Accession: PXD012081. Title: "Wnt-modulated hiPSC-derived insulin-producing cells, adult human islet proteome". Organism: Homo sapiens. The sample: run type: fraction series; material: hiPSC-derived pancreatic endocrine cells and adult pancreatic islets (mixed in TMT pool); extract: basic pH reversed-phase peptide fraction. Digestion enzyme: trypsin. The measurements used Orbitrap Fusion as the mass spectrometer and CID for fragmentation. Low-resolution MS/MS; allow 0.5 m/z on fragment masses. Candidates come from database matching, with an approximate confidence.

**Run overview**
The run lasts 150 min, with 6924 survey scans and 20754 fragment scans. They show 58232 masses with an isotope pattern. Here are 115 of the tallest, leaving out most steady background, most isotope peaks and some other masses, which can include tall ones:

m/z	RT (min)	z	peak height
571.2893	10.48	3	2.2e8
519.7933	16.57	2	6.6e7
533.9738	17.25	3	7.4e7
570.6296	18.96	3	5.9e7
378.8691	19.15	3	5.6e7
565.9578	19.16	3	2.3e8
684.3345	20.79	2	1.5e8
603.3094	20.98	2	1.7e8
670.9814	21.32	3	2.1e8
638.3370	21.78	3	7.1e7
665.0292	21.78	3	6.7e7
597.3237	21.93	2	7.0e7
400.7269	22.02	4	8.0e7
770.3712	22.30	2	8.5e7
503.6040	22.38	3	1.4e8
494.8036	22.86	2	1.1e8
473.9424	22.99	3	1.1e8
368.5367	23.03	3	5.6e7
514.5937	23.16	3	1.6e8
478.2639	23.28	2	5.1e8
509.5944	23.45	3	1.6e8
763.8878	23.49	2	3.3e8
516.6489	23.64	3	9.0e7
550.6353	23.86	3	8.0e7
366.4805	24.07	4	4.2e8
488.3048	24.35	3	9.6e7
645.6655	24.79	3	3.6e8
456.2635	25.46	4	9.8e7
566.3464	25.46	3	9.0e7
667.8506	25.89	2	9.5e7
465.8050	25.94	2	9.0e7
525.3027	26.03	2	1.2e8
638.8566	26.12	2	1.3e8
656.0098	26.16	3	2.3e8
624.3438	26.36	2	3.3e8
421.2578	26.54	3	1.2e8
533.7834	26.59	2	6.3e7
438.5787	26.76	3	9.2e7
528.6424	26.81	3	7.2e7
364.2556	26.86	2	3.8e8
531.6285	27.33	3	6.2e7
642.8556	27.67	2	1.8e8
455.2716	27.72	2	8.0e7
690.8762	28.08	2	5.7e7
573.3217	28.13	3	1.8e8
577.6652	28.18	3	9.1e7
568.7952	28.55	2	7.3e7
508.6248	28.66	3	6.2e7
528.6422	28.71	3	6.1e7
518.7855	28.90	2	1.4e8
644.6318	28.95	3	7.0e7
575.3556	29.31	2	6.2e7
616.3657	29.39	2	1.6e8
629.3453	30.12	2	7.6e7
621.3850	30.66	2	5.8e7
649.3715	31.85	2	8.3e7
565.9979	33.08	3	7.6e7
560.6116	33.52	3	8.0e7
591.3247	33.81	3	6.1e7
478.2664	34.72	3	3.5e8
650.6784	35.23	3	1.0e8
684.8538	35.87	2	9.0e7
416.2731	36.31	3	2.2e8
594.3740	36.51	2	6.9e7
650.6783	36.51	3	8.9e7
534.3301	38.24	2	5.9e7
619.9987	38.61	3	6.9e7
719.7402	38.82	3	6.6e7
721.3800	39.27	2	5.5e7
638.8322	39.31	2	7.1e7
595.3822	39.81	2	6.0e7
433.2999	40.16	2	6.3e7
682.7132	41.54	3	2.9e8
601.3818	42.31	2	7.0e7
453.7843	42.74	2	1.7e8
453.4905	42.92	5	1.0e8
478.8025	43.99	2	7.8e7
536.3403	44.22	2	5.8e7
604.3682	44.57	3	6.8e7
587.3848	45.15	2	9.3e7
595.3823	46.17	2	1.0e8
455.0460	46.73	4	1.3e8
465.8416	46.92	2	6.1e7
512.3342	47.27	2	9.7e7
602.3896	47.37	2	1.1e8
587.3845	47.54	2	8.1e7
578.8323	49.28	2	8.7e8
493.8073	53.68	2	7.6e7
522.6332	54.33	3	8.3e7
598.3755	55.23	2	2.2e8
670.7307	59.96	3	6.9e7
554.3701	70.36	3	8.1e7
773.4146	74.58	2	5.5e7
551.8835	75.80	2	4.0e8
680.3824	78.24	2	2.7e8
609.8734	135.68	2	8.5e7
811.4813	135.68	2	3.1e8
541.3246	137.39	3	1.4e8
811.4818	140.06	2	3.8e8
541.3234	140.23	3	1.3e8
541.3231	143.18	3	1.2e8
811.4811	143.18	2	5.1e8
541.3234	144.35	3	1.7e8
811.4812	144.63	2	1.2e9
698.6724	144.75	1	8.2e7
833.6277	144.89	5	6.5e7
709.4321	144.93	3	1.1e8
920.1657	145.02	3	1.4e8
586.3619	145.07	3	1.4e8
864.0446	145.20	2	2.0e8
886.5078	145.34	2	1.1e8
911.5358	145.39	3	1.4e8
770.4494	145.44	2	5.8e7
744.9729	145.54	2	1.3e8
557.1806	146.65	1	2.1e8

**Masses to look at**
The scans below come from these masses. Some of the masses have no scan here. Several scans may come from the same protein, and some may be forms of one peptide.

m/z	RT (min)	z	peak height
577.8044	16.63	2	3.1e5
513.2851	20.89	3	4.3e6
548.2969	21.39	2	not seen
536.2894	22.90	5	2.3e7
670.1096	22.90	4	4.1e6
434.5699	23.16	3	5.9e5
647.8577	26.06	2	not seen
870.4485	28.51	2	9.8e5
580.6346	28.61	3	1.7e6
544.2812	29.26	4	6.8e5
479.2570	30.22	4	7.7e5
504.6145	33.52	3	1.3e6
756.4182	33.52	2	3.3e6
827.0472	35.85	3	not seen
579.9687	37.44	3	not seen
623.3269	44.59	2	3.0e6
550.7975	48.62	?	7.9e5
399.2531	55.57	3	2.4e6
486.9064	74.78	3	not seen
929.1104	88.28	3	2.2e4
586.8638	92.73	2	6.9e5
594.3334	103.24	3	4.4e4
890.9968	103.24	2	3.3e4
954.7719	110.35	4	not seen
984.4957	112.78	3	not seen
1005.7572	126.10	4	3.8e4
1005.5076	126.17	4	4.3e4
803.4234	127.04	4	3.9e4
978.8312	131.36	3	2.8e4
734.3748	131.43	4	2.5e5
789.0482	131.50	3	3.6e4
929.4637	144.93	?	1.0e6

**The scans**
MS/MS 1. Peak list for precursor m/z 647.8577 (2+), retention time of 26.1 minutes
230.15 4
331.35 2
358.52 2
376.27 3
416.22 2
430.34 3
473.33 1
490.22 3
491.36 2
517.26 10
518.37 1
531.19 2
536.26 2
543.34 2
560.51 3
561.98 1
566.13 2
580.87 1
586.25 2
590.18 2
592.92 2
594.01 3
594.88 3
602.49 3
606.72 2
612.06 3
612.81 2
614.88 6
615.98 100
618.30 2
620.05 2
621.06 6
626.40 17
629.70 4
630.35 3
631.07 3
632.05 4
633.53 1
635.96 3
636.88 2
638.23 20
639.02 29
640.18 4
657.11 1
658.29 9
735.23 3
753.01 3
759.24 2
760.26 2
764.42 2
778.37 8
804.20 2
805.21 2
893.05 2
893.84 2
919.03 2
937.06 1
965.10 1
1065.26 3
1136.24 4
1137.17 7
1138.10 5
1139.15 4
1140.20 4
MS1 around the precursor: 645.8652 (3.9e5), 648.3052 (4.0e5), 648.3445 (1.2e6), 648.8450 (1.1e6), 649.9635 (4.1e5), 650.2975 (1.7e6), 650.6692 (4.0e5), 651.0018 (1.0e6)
Marked peaks: 376.27 [y1+ +K[+229.1629]], 536.26 [y2+ +C[+57.0215]], 778.37 [y4+ +EI], 517.26 [b3+ +[+229.1629]-TAD], 639.02 [p-H2O++]
Peptide matches:
  [+229.1629]-TADEIC[+57.0215]K[+229.1629] - 0.90

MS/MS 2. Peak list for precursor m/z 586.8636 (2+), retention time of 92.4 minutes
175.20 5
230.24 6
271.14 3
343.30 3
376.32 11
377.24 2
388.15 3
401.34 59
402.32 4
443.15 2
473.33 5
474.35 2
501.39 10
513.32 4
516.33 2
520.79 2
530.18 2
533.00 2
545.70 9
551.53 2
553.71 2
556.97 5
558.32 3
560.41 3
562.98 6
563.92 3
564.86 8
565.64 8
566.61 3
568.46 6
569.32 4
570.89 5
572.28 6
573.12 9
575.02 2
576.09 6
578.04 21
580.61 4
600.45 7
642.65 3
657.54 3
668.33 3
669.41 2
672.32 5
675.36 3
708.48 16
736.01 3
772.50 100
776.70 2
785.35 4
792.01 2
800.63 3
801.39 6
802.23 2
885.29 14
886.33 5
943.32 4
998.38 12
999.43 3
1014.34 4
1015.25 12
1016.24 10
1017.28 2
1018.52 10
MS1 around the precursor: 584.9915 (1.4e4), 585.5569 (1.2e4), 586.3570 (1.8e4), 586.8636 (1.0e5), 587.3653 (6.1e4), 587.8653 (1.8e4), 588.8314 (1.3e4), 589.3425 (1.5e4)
Marked peaks: 175.20 [y1+ +R], 401.34 [y3+ +IL], 516.33 [y4+ +D], 573.12 [y5+ +G], 672.32 [y6+ +V], 785.35 [y7+ +L], 388.15 [b2+ +[+229.1629]-GT], 501.39 [b3+ +L], 600.45 [b4+ +V], 657.54 [b5+ +G], 772.50 [b6+ +D], 885.29 [b7+ +I], 998.38 [b8+ +L], 271.14 [y2-NH3+], 473.33 [a3+], 578.04 [p-H2O++], 402.32 [y3+ M+1], 999.43 [b8+ M+1]
Peptide matches:
  [+229.1629]-GTLVGDILR - 0.99

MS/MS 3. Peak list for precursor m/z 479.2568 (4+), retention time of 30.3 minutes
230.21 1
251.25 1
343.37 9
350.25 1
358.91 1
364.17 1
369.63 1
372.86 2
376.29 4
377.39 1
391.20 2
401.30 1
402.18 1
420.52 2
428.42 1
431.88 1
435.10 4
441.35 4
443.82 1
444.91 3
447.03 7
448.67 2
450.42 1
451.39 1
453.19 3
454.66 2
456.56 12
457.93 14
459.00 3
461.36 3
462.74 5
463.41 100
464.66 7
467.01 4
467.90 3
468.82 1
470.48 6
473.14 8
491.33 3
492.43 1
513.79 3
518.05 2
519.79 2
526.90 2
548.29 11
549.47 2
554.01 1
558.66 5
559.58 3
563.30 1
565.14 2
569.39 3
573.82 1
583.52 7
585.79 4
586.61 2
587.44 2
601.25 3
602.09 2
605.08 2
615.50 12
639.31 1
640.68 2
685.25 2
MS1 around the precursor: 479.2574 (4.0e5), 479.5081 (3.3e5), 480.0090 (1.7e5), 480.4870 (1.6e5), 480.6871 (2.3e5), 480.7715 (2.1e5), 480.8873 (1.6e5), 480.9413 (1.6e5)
Marked peaks: 376.29 [y1+ +K[+229.1629]], 491.33 [y2+ +D], 548.29 [y3+ +G], 343.37 [y4++ +H], 585.79 [y9++], 615.50 [b9++], 456.56 [b10+++ or b6++], 377.39 [y1+ M+1], 549.47 [y3+ M+1]
Peptide matches:
  [+229.1629]-RDGWPAM[+15.9949]GIHGDK[+229.1629] - 0.99

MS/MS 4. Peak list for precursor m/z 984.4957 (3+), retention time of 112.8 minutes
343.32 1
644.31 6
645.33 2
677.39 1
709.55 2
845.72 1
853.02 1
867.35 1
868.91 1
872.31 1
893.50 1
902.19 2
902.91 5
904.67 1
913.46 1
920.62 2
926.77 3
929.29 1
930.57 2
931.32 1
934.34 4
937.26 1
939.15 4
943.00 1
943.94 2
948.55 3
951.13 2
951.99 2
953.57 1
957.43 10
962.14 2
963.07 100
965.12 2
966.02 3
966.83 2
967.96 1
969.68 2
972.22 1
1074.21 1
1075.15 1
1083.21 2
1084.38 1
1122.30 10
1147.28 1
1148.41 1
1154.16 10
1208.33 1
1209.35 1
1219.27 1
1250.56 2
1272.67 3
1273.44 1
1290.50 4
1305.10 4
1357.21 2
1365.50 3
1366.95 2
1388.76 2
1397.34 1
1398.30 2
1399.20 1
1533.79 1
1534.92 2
Marked peaks: 902.91 [y14++], 1154.16 [y18++], 1305.10 [y20++ +WD], 644.31 [b3+ +[+229.1629]-IWD], 1388.76 [b20++], 645.33 [b3+ M+1]
Peptide matches:
  [+229.1629]-IWDLNM[+15.9949]ENRPVETYQVHEYLR with an M+1 precursor - 0.85

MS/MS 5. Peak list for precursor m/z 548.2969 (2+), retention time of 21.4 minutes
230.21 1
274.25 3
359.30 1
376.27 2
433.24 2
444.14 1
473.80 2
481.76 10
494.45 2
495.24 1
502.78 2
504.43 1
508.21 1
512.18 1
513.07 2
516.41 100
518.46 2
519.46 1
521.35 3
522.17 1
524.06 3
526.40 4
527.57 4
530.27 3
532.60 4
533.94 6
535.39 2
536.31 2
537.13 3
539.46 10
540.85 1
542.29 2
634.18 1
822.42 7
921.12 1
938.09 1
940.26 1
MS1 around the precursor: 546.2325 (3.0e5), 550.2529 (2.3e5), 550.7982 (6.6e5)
Marked peaks: 539.46 [p-H2O++]
Peptide matches:
  [+229.1629]-AVTC[+57.0215]M[+15.9949]LR - 0.60

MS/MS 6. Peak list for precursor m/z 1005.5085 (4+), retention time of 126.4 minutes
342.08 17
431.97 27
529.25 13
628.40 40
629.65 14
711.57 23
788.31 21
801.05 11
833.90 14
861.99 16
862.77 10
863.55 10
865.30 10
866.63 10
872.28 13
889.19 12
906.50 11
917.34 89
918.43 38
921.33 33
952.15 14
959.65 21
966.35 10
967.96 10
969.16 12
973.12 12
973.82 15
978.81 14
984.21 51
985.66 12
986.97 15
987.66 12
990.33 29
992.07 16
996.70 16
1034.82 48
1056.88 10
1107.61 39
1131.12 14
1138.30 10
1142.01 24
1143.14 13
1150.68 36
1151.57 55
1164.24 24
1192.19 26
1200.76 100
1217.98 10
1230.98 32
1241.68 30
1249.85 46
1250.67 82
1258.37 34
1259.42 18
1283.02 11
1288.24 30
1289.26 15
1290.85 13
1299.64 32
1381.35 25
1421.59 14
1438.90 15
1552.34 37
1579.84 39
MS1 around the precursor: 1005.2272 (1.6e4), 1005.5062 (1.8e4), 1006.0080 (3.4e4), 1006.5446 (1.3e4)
Marked peaks: 431.97 [y3+ +TRR], 1056.88 [y16++], 1107.61 [y17++ +T], 1150.68 [y18++ +S], 1200.76 [y19++ +V], 1249.85 [y20++ +V], 833.90 [y20+++], 1381.35 [y22++ +YV], 921.33 [y22+++], 1438.90 [y23++ +D], 959.65 [y23+++], 1034.82 [y25+++ +PE], 1131.12 [y27+++ +C[+57.0215]E], 1164.24 [y28+++ +V], 1230.98 [y30+++ +TV], 529.25 [b3+ +[+229.1629]-VTV], 628.40 [b4+ +V], 788.31 [b5+ +C[+57.0215]], 917.34 [b6+ +E], 1258.37 [b9+ +PED], 1142.01 [y18-H2O++], 1299.64 [y21++ or b21++], 1421.59 [y10+ or b10+], 918.43 [b6+ M+1], 1259.42 [b9+ M+1]
Peptide matches:
  [+229.1629]-VTVVC[+57.0215]EPEDYVVVSTEMQSSESK[+229.1629]DTSLETRR - 0.99

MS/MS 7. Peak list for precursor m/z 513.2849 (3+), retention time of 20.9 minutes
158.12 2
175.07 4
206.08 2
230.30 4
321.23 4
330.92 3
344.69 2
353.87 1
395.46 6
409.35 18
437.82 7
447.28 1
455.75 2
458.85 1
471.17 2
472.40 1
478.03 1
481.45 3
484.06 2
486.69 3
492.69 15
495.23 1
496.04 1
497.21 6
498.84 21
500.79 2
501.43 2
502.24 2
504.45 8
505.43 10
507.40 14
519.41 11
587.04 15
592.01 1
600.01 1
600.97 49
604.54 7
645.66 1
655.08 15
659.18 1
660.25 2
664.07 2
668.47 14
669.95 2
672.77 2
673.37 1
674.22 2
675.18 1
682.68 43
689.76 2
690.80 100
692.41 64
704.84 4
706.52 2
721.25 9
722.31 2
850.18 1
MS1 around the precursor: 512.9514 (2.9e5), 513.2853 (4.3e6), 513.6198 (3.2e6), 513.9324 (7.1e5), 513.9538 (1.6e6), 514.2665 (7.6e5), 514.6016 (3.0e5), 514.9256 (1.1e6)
Marked peaks: 175.07 [y1+ +R], 721.25 [y5+], 604.54 [y7++ +K[+229.1629]E], 409.35 [b3++ +[+229.1629]-TK[+229.1629]E], 437.82 [b4++ +G], 519.41 [b5++ +Y], 600.97 [b6++ +Y], 682.68 [b7++ +Y], 321.23 [y2-NH3+], 507.40 [p-H2O+++], 722.31 [y5+ M+1]
Peptide matches:
  [+229.1629]-TK[+229.1629]EGYYYR - 0.99

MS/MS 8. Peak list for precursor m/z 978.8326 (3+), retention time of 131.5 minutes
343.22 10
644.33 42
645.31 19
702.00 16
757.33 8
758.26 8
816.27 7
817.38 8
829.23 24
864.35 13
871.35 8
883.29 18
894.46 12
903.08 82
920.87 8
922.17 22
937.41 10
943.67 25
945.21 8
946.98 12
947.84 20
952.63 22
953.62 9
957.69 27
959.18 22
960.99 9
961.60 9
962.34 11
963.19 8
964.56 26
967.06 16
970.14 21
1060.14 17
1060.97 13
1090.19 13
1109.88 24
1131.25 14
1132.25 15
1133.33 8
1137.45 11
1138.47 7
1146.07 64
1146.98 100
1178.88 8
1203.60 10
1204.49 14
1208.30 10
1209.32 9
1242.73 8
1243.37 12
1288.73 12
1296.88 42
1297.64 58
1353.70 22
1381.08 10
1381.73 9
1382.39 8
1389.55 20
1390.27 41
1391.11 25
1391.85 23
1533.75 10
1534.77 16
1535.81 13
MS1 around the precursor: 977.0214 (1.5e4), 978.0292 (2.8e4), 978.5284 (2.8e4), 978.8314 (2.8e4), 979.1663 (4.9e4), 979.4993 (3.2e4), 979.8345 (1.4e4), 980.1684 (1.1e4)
Marked peaks: 816.27 [y6+], 1533.75 [y12+], 967.06 [y15++ +ENR], 1146.07 [y18++ +LNM], 1203.60 [y19++ +D], 1296.88 [y20++ +W], 343.22 [b1+ +[+229.1629]-I], 644.33 [b3+ +WD], 757.33 [b4+ +L], 871.35 [b5+ +N], 864.35 [b12++], 1060.14 [b15++ +TYQ], 1109.88 [b16++ +V], 1242.73 [b18++ +HE], 883.29 [b19+++ +Y], 1381.08 [b20++ +L], 645.31 [b3+ M+1]
Peptide matches:
  [+229.1629]-IWDLNMENRPVETYQVHEYLR - 0.99

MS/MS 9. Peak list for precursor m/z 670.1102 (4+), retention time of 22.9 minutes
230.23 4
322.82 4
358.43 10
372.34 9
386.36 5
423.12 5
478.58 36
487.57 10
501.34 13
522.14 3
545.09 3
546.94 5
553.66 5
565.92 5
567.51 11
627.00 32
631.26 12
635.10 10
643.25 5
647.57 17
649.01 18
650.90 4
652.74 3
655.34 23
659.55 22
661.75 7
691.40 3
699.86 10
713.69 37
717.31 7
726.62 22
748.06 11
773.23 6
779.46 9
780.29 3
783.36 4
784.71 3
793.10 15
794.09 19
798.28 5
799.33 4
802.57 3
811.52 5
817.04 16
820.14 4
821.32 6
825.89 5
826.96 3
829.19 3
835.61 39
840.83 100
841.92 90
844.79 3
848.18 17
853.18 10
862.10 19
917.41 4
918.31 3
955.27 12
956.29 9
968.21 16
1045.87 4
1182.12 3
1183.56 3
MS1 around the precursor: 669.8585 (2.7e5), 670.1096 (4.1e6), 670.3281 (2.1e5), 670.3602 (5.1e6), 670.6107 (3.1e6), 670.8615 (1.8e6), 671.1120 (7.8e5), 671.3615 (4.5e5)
Marked peaks: 501.34 [y4+], 478.58 [y6++ +PK[+229.1629]], 546.94 [y7++ +H], 627.00 [y8++ +C[+57.0215]], 691.40 [y9++ +E], 773.23 [y10++ +Y], 917.41 [y12++ +EC[+57.0215]], 968.21 [y13++ +T], 322.82 [b2++ +[+229.1629]-K[+229.1629]G], 372.34 [b3++ +V], 487.57 [b5++ +TE], 567.51 [b6++ +C[+57.0215]], 649.01 [b7++ +Y], 713.69 [b8++ +E], 862.10 [b10++ +C[+57.0215]H], 835.61 [b15+++], 726.62 [b12+++ or b3-NH3+], 853.18 [y11++ or b10-H2O++]
Peptide matches:
  [+229.1629]-K[+229.1629]GVTEC[+57.0215]YEC[+57.0215]HPK[+229.1629]PTQR - 0.99

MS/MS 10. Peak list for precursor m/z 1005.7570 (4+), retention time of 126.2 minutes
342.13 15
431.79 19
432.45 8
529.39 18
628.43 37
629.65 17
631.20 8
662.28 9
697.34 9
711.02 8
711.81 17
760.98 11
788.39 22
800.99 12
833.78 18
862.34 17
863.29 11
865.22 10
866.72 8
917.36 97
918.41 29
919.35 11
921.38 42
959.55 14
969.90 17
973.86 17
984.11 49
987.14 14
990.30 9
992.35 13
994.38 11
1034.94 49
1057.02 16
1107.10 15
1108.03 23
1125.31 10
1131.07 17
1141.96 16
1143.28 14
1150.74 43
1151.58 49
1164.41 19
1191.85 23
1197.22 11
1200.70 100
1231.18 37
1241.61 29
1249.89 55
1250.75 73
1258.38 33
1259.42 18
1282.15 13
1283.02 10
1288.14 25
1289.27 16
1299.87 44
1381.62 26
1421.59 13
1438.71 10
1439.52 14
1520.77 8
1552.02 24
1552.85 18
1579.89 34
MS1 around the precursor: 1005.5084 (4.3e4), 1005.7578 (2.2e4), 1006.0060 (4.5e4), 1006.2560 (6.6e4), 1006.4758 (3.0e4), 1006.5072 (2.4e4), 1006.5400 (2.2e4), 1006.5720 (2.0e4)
Marked peaks: 862.34 [y7+], 431.79 [y7++], 992.35 [y15++], 662.28 [y15+++], 1057.02 [y16++ +E], 1108.03 [y17++ +T], 1150.74 [y18++ +S], 1200.70 [y19++ +V], 800.99 [y19+++], 1249.89 [y20++ +V], 833.78 [y20+++], 1381.62 [y22++ +YV], 921.38 [y22+++], 1438.71 [y23++ +D], 1552.02 [y25++ +PE], 1034.94 [y25+++], 1164.41 [y28+++ +VC[+57.0215]E], 1231.18 [y30+++ +TV], 529.39 [b3+ +[+229.1629]-VTV], 628.43 [b4+ +V], 788.39 [b5+ +C[+57.0215]], 917.36 [b6+ +E], 1258.38 [b9+ +PED], 1520.77 [b11+ +YV], 959.55 [y23+++ or y8-H2O+], 1299.87 [y21++ or b21++], 1421.59 [b10+ or y10+], 863.29 [y7+ M+1], 918.41 [b6+ M+1], 1259.42 [b9+ M+1]
Peptide matches:
  [+229.1629]-VTVVC[+57.0215]EPEDYVVVSTEMQSSESK[+229.1629]DTSLETRR with an M+1 precursor - 0.90

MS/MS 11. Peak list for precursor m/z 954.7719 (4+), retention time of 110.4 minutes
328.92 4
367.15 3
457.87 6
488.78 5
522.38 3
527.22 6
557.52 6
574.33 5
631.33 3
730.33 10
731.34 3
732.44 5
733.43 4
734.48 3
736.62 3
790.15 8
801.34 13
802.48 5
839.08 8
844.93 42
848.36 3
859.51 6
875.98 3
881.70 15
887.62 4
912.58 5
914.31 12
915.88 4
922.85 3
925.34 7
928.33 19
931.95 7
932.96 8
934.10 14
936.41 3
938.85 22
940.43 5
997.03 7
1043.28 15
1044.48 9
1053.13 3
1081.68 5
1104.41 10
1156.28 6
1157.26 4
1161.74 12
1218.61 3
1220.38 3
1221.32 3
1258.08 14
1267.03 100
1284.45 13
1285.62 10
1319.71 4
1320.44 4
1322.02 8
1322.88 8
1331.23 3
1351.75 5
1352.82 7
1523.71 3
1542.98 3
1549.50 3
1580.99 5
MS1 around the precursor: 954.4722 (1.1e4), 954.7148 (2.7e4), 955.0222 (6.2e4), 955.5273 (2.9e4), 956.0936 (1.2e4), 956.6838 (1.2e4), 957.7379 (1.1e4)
Marked peaks: 367.15 [y2++ +K[+229.1629]K[+229.1629]], 732.44 [y6++], 1104.41 [y13++], 1161.74 [y14++ +N], 1267.03 [y16++ +PL], 844.93 [y16+++], 574.33 [b3+ +[+229.1629]-TQD], 631.33 [b4+ +G], 730.33 [b5+ +V], 801.34 [b6+ +A], 914.31 [b7+ +L], 1043.28 [b8+ +E], 1284.45 [b10+ +IQ], 881.70 [y17-H2O+++ or y17-NH3+++], 1258.08 [y16-NH3++ or y16-H2O++], 731.34 [b5+ M+1], 802.48 [b6+ M+1], 1044.48 [b8+ M+1], 1285.62 [b10+ M+1]
Peptide matches:
  [+229.1629]-TQDGVALEIQPLNSQEGIDN[+0.9840]EEK[+229.1629]DK[+229.1629]K[+229.1629] - 0.90

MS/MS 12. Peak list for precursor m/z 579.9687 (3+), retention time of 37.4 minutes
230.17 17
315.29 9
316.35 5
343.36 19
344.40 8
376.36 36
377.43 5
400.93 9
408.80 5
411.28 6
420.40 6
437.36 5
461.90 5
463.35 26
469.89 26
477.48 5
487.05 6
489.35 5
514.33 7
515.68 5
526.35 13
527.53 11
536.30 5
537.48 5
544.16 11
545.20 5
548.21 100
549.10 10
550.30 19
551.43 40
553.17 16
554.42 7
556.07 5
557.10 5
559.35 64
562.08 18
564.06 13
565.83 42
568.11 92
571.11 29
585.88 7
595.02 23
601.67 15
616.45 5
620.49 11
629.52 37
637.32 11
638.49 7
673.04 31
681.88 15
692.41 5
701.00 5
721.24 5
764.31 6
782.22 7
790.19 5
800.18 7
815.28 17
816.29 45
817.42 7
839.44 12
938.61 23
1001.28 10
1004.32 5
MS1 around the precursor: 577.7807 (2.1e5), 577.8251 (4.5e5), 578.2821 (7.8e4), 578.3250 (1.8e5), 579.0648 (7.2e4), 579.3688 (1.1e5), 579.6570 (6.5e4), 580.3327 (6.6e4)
Marked peaks: 376.36 [y1+ +K[+229.1629]], 463.35 [y2+ +S], 550.30 [y3+ +S], 637.32 [y4+ +S], 400.93 [y5++ +Y], 692.41 [b4+], 839.44 [b5+ +F], 420.40 [b5++], 938.61 [b6+ +V], 469.89 [b6++], 551.43 [b7++ +Y], 595.02 [b8++ +S], 681.88 [b10++ +SS], 411.28 [b5-H2O++], 585.88 [b8-H2O++], 629.52 [b9-H2O++], 673.04 [b10-H2O++], 377.43 [y1+ M+1]
Peptide matches:
  [+229.1629]-SC[+57.0215]NTFVYSSSK[+229.1629] - 0.99

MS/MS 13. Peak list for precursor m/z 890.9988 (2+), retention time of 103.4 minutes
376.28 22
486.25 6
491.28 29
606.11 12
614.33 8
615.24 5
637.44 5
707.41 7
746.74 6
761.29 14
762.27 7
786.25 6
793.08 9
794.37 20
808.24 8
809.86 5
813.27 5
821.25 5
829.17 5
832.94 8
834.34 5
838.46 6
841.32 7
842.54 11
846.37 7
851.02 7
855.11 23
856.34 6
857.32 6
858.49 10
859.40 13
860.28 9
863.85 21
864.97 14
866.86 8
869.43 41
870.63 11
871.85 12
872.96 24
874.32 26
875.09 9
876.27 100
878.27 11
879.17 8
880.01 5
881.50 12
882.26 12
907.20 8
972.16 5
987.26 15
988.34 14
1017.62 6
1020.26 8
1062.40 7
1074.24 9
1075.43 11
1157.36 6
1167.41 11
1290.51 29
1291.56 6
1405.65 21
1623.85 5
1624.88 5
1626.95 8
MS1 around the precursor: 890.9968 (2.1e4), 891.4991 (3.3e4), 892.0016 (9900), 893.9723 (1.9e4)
Marked peaks: 376.28 [y1+ +K[+229.1629]], 491.28 [y2+ +D], 606.11 [y3+ +N[+0.9840]], 707.41 [y4+ +T], 794.37 [y5+ +S], 907.20 [y6+ +L], 1020.26 [y7+ +L], 1167.41 [y8+ +F], 486.25 [b3+ +[+229.1629]-NAA], 614.33 [b4+ +Q], 761.29 [b5+ +F], 874.32 [b6+ +L], 987.26 [b7+ +L], 1074.24 [b8+ +S], 1290.51 [b10+ +TN[+0.9840]], 1405.65 [b11+ +D], 857.32 [b6-NH3+], 846.37 [a6+], 762.27 [b5+ M+1], 1291.56 [b10+ M+1]
Peptide matches:
  [+229.1629]-NAAQFLLSTN[+0.9840]DK[+229.1629] - 0.99

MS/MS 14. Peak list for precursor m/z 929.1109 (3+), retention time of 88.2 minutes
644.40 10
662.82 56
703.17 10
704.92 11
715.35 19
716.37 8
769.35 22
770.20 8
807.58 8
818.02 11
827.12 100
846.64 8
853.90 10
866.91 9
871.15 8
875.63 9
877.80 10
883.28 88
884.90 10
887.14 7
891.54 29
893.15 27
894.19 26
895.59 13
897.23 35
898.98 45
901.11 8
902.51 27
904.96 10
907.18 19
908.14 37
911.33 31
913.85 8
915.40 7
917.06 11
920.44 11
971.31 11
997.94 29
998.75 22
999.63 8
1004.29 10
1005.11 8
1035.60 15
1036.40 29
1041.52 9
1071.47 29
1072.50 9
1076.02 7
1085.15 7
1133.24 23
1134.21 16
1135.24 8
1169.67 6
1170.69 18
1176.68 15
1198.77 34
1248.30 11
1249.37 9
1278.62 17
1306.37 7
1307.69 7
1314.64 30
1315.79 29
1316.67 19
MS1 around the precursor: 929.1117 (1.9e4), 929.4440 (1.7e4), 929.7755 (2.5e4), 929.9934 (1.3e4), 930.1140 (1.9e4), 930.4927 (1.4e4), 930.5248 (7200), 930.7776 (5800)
Marked peaks: 644.40 [y5+], 715.35 [y6+ +A], 1004.29 [y8+ +C[+57.0215]E], 1198.77 [y21++], 704.92 [b11++], 769.35 [b12++ +E], 827.12 [b13++ +D], 891.54 [b14++ +E], 1071.47 [b17++ +C[+57.0215]EA], 1176.68 [b19++ +PL], 1306.37 [b21++ +VC[+57.0215]], 1278.62 [b10-NH3+], 1036.40 [y17++ or b16++], 716.37 [y6+ M+1], 1005.11 [y8+ M+1]
Peptide matches:
  [+229.1629]-C[+57.0215]GPGLRPC[+57.0215]APLEDEC[+57.0215]EAPLVC[+57.0215]R - 0.99

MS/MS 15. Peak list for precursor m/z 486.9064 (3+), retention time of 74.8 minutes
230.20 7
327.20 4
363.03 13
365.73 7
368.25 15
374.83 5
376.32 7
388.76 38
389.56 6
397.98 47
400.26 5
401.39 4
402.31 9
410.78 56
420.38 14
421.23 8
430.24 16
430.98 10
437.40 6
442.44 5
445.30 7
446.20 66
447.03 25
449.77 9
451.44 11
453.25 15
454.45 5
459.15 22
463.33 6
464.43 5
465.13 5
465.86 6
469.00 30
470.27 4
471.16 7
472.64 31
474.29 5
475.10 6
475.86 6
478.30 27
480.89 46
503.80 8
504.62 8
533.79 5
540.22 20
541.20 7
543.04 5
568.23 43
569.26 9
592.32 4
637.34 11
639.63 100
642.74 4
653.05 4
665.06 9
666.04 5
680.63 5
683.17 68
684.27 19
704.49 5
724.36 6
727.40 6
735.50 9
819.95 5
Marked peaks: 453.25 [y3+ +MFR], 568.23 [y4+ +D], 683.17 [y5+ +N[+0.9840]], 410.78 [y6++ +H], 540.22 [b2+ +[+229.1629]-FY], 388.76 [b4++ +VH], 446.20 [b5++ +N[+0.9840]], 503.80 [b6++ +D], 642.74 [b8++ +MF], 480.89 [p-H2O+++], 541.20 [b2+ M+1], 684.27 [y5+ M+1]
Peptide matches:
  [+229.1629]-FYVHN[+0.9840]DMFR - 0.99

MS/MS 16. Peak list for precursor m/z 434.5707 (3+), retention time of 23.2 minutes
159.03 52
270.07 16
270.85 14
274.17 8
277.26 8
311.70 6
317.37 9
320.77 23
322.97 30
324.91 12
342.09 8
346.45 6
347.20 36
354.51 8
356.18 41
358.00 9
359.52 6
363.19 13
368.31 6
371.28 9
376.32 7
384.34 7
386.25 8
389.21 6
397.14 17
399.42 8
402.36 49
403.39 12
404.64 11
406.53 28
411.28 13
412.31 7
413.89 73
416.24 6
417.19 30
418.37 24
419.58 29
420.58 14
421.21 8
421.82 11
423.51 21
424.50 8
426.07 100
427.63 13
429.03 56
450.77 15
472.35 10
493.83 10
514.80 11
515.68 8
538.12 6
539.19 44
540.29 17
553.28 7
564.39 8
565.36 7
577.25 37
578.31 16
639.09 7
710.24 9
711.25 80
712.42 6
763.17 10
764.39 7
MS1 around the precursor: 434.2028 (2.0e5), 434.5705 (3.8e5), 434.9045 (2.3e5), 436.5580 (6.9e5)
Marked peaks: 274.17 [y2+ +VR], 402.36 [y3+ +Q], 539.19 [y4+ +H], 270.07 [y4++], 363.19 [y5++ +W], 577.25 [b3+ +[+229.1629]-SPY], 763.17 [b4+ +W], 450.77 [b5++ +H], 514.80 [b6++ +Q], 564.39 [b7++ +V], 386.25 [a2+], 159.03 [Imm-W], 403.39 [y3+ M+1], 540.29 [y4+ M+1], 578.31 [b3+ M+1]
Peptide matches:
  [+229.1629]-SPYWHQVR - 0.99

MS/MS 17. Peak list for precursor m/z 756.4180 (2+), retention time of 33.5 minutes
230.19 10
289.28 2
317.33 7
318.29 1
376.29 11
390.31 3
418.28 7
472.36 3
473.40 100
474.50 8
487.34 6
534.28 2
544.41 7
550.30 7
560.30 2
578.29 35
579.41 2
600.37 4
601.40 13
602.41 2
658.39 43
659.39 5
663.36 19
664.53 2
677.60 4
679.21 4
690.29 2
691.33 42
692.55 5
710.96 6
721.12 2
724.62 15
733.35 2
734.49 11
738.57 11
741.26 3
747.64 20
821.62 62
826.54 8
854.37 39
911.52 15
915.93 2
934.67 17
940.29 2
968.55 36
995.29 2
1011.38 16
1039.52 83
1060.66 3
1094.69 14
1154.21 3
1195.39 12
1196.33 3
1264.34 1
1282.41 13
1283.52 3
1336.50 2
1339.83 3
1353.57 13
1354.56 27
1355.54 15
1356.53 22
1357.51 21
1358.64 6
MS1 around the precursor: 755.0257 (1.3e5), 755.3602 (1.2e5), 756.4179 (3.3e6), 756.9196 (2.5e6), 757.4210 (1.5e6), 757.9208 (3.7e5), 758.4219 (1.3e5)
Marked peaks: 376.29 [y1+ +K[+229.1629]], 473.40 [y2+ +P], 544.41 [y3+ +A], 601.40 [y4+ +G], 658.39 [y5+ +G], 821.62 [y6+ +Y], 934.67 [y7+ +I], 1094.69 [y8+ +C[+57.0215]], 1195.39 [y9+ +T], 317.33 [b1+ +[+229.1629]-S], 418.28 [b2+ +T], 578.29 [b3+ +C[+57.0215]], 691.33 [b4+ +I], 854.37 [b5+ +Y], 911.52 [b6+ +G], 968.55 [b7+ +G], 1039.52 [b8+ +A], 560.30 [b3-H2O+], 289.28 [a1+], 390.31 [a2+], 550.30 [a3+], 663.36 [a4+], 826.54 [a5+], 747.64 [p-H2O++], 474.50 [y2+ M+1], 579.41 [b3+ M+1], 602.41 [y4+ M+1], 659.39 [y5+ M+1], 1196.33 [y9+ M+1]
Peptide matches:
  [+229.1629]-STC[+57.0215]IYGGAPK[+229.1629] - 0.99

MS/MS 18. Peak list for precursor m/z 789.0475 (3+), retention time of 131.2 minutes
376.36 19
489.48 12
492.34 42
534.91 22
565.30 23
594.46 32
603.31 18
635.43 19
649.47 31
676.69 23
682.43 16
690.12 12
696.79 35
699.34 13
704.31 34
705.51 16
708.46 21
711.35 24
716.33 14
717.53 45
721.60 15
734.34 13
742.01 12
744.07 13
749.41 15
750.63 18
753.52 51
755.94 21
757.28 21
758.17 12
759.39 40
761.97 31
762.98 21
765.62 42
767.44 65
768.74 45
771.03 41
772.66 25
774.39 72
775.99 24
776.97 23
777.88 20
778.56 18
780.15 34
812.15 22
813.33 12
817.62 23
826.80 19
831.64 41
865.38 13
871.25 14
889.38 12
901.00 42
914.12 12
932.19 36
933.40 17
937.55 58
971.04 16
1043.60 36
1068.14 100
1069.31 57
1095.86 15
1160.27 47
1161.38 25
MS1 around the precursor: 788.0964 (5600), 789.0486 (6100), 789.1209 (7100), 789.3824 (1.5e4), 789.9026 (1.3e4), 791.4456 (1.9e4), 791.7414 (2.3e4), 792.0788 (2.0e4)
Marked peaks: 565.30 [y4+], 767.44 [y6+ +SD], 534.91 [y9++ +PGF], 603.31 [y10++ +H], 717.53 [y12++ +LD], 831.64 [y14++ +LD], 937.55 [y16++ +PD], 704.31 [b4+], 932.19 [b6+ +LD], 1160.27 [b8+ +LD], 649.47 [b9++ +H], 901.00 [b14++], 1095.86 [b17++ +QVY], 705.51 [b4+ M+1], 1161.38 [b8+ M+1]
Peptide matches:
  [+229.1629]-FDPDLDLDHPGFSDQVYR - 0.99

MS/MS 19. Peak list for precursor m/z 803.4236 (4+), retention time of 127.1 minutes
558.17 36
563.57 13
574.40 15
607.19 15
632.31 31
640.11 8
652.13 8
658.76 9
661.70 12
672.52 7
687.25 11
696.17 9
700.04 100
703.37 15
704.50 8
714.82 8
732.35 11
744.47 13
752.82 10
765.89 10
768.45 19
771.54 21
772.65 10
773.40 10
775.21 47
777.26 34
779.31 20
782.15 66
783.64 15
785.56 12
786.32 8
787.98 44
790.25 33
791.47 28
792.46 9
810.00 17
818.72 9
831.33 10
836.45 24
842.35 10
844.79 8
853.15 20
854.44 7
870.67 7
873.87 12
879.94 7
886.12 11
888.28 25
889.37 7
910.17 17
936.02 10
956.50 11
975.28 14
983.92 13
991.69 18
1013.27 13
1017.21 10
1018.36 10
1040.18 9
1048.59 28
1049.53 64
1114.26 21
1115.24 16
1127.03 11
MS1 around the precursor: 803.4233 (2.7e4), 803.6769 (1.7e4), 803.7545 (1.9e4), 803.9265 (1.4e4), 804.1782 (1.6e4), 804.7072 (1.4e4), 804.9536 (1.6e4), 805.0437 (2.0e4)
Marked peaks: 574.40 [y5+], 687.25 [y6+ +I], 831.33 [y8+ +GS], 975.28 [y18++], 563.57 [b8++], 632.31 [b9++ +H], 744.47 [b11++ +PQ], 787.98 [b12++ +S], 910.17 [b14++ +PF], 991.69 [b15++ +Y], 1049.53 [b16++ +D], 700.04 [b16+++], 775.21 [b18+++ +PE], 879.94 [b22+++], 870.67 [y9-H2O+], 558.17 [b13+++ or y11++]
Peptide matches:
  [+229.1629]-IRPLTSLDHPQSPFYDPEGGSITQVAR - 0.99

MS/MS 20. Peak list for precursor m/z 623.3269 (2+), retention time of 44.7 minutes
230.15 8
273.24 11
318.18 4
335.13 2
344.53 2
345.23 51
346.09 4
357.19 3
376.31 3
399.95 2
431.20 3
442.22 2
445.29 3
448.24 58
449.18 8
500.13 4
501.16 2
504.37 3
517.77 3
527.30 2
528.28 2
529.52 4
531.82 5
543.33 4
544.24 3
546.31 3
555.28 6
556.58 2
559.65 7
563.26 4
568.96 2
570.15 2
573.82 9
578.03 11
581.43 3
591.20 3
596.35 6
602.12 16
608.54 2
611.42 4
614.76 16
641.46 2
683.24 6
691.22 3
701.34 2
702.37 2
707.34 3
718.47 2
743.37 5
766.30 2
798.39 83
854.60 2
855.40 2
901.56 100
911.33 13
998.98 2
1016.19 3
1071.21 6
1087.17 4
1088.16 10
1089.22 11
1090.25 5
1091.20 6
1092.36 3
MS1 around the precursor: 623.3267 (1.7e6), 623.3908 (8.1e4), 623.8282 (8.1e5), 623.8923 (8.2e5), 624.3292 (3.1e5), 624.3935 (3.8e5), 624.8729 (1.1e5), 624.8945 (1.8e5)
Marked peaks: 335.13 [y2+ +C[+57.0215]R], 448.24 [y3+ +I], 563.26 [y4+ +D], 691.22 [y5+ +Q], 901.56 [y7+ +PL], 345.23 [b1+ +[+229.1629]-D], 442.22 [b2+ +P], 555.28 [b3+ +L], 683.24 [b4+ +Q], 798.39 [b5+ +D], 911.33 [b6+ +I], 318.18 [y2-NH3+], 431.20 [y3-NH3+], 546.31 [y4-NH3+], 273.24 [y4-H2O++], 527.30 [a3+], 449.18 [y3+ M+1]
Peptide matches:
  [+229.1629]-DPLQDIC[+57.0215]R - 0.99

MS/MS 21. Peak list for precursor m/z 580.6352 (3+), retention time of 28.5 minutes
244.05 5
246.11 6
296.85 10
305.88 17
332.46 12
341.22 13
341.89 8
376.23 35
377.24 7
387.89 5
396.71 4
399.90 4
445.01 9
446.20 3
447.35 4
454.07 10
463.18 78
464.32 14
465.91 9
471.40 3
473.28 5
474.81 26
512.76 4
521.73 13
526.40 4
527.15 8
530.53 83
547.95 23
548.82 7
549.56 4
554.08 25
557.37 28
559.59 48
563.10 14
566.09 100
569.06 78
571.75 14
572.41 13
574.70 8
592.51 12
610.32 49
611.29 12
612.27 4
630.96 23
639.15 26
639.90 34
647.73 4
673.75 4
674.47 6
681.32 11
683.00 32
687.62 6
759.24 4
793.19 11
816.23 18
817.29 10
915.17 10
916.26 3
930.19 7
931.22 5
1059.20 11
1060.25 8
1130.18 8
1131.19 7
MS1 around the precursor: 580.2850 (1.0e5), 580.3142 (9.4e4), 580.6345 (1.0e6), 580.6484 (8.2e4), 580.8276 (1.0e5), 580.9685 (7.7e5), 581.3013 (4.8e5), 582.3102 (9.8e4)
Marked peaks: 376.23 [y1+ +K[+229.1629]], 463.18 [y2+ +S], 610.32 [y3+ +M[+15.9949]], 305.88 [y3++], 681.32 [y4+ +A], 341.22 [y4++], 527.15 [y7++ +ENE], 471.40 [b2+ +[+229.1629]-LQ], 816.23 [b5+ +DTE], 465.91 [b6++ +N], 530.53 [b7++ +E], 566.09 [b8++ +A], 639.15 [b9++ +M[+15.9949]], 683.00 [b10++ +S], 396.71 [y5-H2O++], 673.75 [b10-H2O++], 574.70 [p-H2O+++], 377.24 [y1+ M+1], 464.32 [y2+ M+1], 611.29 [y3+ M+1], 817.29 [b5+ M+1]
Peptide matches:
  [+229.1629]-LQDTENEAM[+15.9949]SK[+229.1629] - 0.99

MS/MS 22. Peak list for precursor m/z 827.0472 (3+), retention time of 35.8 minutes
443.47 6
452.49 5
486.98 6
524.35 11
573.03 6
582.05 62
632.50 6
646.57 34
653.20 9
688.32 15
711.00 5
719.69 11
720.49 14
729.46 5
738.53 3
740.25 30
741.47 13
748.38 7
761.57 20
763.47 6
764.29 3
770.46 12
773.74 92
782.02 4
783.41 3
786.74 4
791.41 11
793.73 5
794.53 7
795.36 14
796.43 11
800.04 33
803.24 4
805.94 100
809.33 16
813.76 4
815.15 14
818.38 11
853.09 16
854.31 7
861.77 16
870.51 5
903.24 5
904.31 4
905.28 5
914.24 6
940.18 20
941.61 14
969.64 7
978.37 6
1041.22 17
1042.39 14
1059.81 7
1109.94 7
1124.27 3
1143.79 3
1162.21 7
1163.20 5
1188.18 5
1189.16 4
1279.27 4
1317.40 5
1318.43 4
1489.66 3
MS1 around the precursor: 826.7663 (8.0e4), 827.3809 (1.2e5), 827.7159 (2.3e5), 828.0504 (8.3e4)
Marked peaks: none made
Peptide matches: no peptide assigned

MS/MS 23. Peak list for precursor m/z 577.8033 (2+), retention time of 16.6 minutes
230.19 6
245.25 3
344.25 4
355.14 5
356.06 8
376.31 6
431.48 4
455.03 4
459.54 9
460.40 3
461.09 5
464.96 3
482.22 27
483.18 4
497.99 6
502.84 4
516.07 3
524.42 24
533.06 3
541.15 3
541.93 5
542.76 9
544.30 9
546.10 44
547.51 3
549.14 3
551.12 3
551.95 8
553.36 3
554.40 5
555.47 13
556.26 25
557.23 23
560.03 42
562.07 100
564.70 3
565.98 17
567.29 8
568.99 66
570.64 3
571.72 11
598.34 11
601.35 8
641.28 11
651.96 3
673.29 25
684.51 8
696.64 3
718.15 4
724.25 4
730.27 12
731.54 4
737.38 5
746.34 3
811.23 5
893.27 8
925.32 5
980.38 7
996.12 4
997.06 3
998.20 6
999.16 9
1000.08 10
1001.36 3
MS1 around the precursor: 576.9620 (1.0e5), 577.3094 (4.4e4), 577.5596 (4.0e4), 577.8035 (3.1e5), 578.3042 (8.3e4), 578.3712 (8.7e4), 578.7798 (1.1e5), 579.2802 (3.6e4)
Marked peaks: 482.22 [y4+], 724.25 [y6+ +LE], 811.23 [y7+ +S], 344.25 [b1+ +[+229.1629]-N], 544.30 [b3+ +SL], 673.29 [b4+ +E], 730.27 [b5+ +G], 893.27 [b6+ +Y], 980.38 [b7+ +S], 568.99 [p-H2O++], 483.18 [y4+ M+1]
Peptide matches:
  [+229.1629]-NSLEGYSR - 0.99

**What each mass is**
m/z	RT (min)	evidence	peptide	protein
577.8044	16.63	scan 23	[+229.1629]-NSLEGYSR	RBM15B
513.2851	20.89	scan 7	[+229.1629]-TK[+229.1629]EGYYYR	ASNS
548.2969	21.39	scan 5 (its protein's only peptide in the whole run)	[+229.1629]-AVTC[+57.0215]M[+15.9949]LR (uncertain)	ERCC5, if the peptide is right (rests on one peptide)
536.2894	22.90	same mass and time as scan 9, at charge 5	[+229.1629]-K[+229.1629]GVTEC[+57.0215]YEC[+57.0215]HPK[+229.1629]PTQR	UBA2
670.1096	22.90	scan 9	[+229.1629]-K[+229.1629]GVTEC[+57.0215]YEC[+57.0215]HPK[+229.1629]PTQR	UBA2
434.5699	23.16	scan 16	[+229.1629]-SPYWHQVR	PLBD2
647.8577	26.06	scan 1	[+229.1629]-TADEIC[+57.0215]K[+229.1629]	FMNL2
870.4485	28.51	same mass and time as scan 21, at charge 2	[+229.1629]-LQDTENEAM[+15.9949]SK[+229.1629]	FMNL2
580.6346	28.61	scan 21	[+229.1629]-LQDTENEAM[+15.9949]SK[+229.1629]	FMNL2
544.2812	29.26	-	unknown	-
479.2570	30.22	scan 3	[+229.1629]-RDGWPAM[+15.9949]GIHGDK[+229.1629]	DDX5
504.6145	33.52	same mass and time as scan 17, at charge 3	[+229.1629]-STC[+57.0215]IYGGAPK[+229.1629]	DDX5 (or a close relative)
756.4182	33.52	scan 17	[+229.1629]-STC[+57.0215]IYGGAPK[+229.1629]	DDX5 (or a close relative)
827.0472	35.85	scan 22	unknown	-
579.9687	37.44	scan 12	[+229.1629]-SC[+57.0215]NTFVYSSSK[+229.1629]	PPP2R2A
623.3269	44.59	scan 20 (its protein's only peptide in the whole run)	[+229.1629]-DPLQDIC[+57.0215]R	PGM2L1 (rests on one peptide)
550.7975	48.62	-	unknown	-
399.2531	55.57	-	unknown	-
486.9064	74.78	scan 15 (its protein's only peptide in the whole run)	[+229.1629]-FYVHN[+0.9840]DMFR	G3BP2 (rests on one peptide)
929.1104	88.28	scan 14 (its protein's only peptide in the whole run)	[+229.1629]-C[+57.0215]GPGLRPC[+57.0215]APLEDEC[+57.0215]EAPLVC[+57.0215]R	DLL3 (rests on one peptide)
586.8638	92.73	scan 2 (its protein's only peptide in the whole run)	[+229.1629]-GTLVGDILR	NDUFAF7 (rests on one peptide)
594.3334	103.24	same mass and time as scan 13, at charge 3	[+229.1629]-NAAQFLLSTN[+0.9840]DK[+229.1629]	PPP2R2A
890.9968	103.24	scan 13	[+229.1629]-NAAQFLLSTN[+0.9840]DK[+229.1629]	PPP2R2A
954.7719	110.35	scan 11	[+229.1629]-TQDGVALEIQPLNSQEGIDN[+0.9840]EEK[+229.1629]DK[+229.1629]K[+229.1629]	ATP2B4
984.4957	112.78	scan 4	[+229.1629]-IWDLNM[+15.9949]ENRPVETYQVHEYLR with an M+1 precursor	PPP2R2A
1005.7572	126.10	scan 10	[+229.1629]-VTVVC[+57.0215]EPEDYVVVSTEMQSSESK[+229.1629]DTSLETRR with an M+1 precursor	ATIC
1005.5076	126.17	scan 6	[+229.1629]-VTVVC[+57.0215]EPEDYVVVSTEMQSSESK[+229.1629]DTSLETRR	ATIC
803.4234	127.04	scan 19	[+229.1629]-IRPLTSLDHPQSPFYDPEGGSITQVAR	SPON1
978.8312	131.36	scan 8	[+229.1629]-IWDLNMENRPVETYQVHEYLR	PPP2R2A
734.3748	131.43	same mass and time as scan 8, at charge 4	[+229.1629]-IWDLNMENRPVETYQVHEYLR	PPP2R2A
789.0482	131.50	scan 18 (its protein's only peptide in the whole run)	[+229.1629]-FDPDLDLDHPGFSDQVYR	TH (rests on one peptide)
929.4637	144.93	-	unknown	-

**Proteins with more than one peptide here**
- Scans 1 and 21: 2 peptides of Formin-like protein 2 (FMNL2, Q96PY5). These scans cover residues 409-419 and 712-718 of its 1086 residues.
- Scans 3 and 17: 2 peptides of Probable ATP-dependent RNA helicase DDX5 (DDX5, P17844). These scans cover residues 198-207 and 363-375 of its 614 residues. 1 of the peptides could also come from a close relative.
- Scans 4, 8, 12 and 13: 3 peptides of Serine/threonine-protein phosphatase 2A 55 kDa regulatory subunit B alpha isoform (PPP2R2A, P63151). These scans cover residues 106-117, 238-248 and 310-330 of its 447 residues.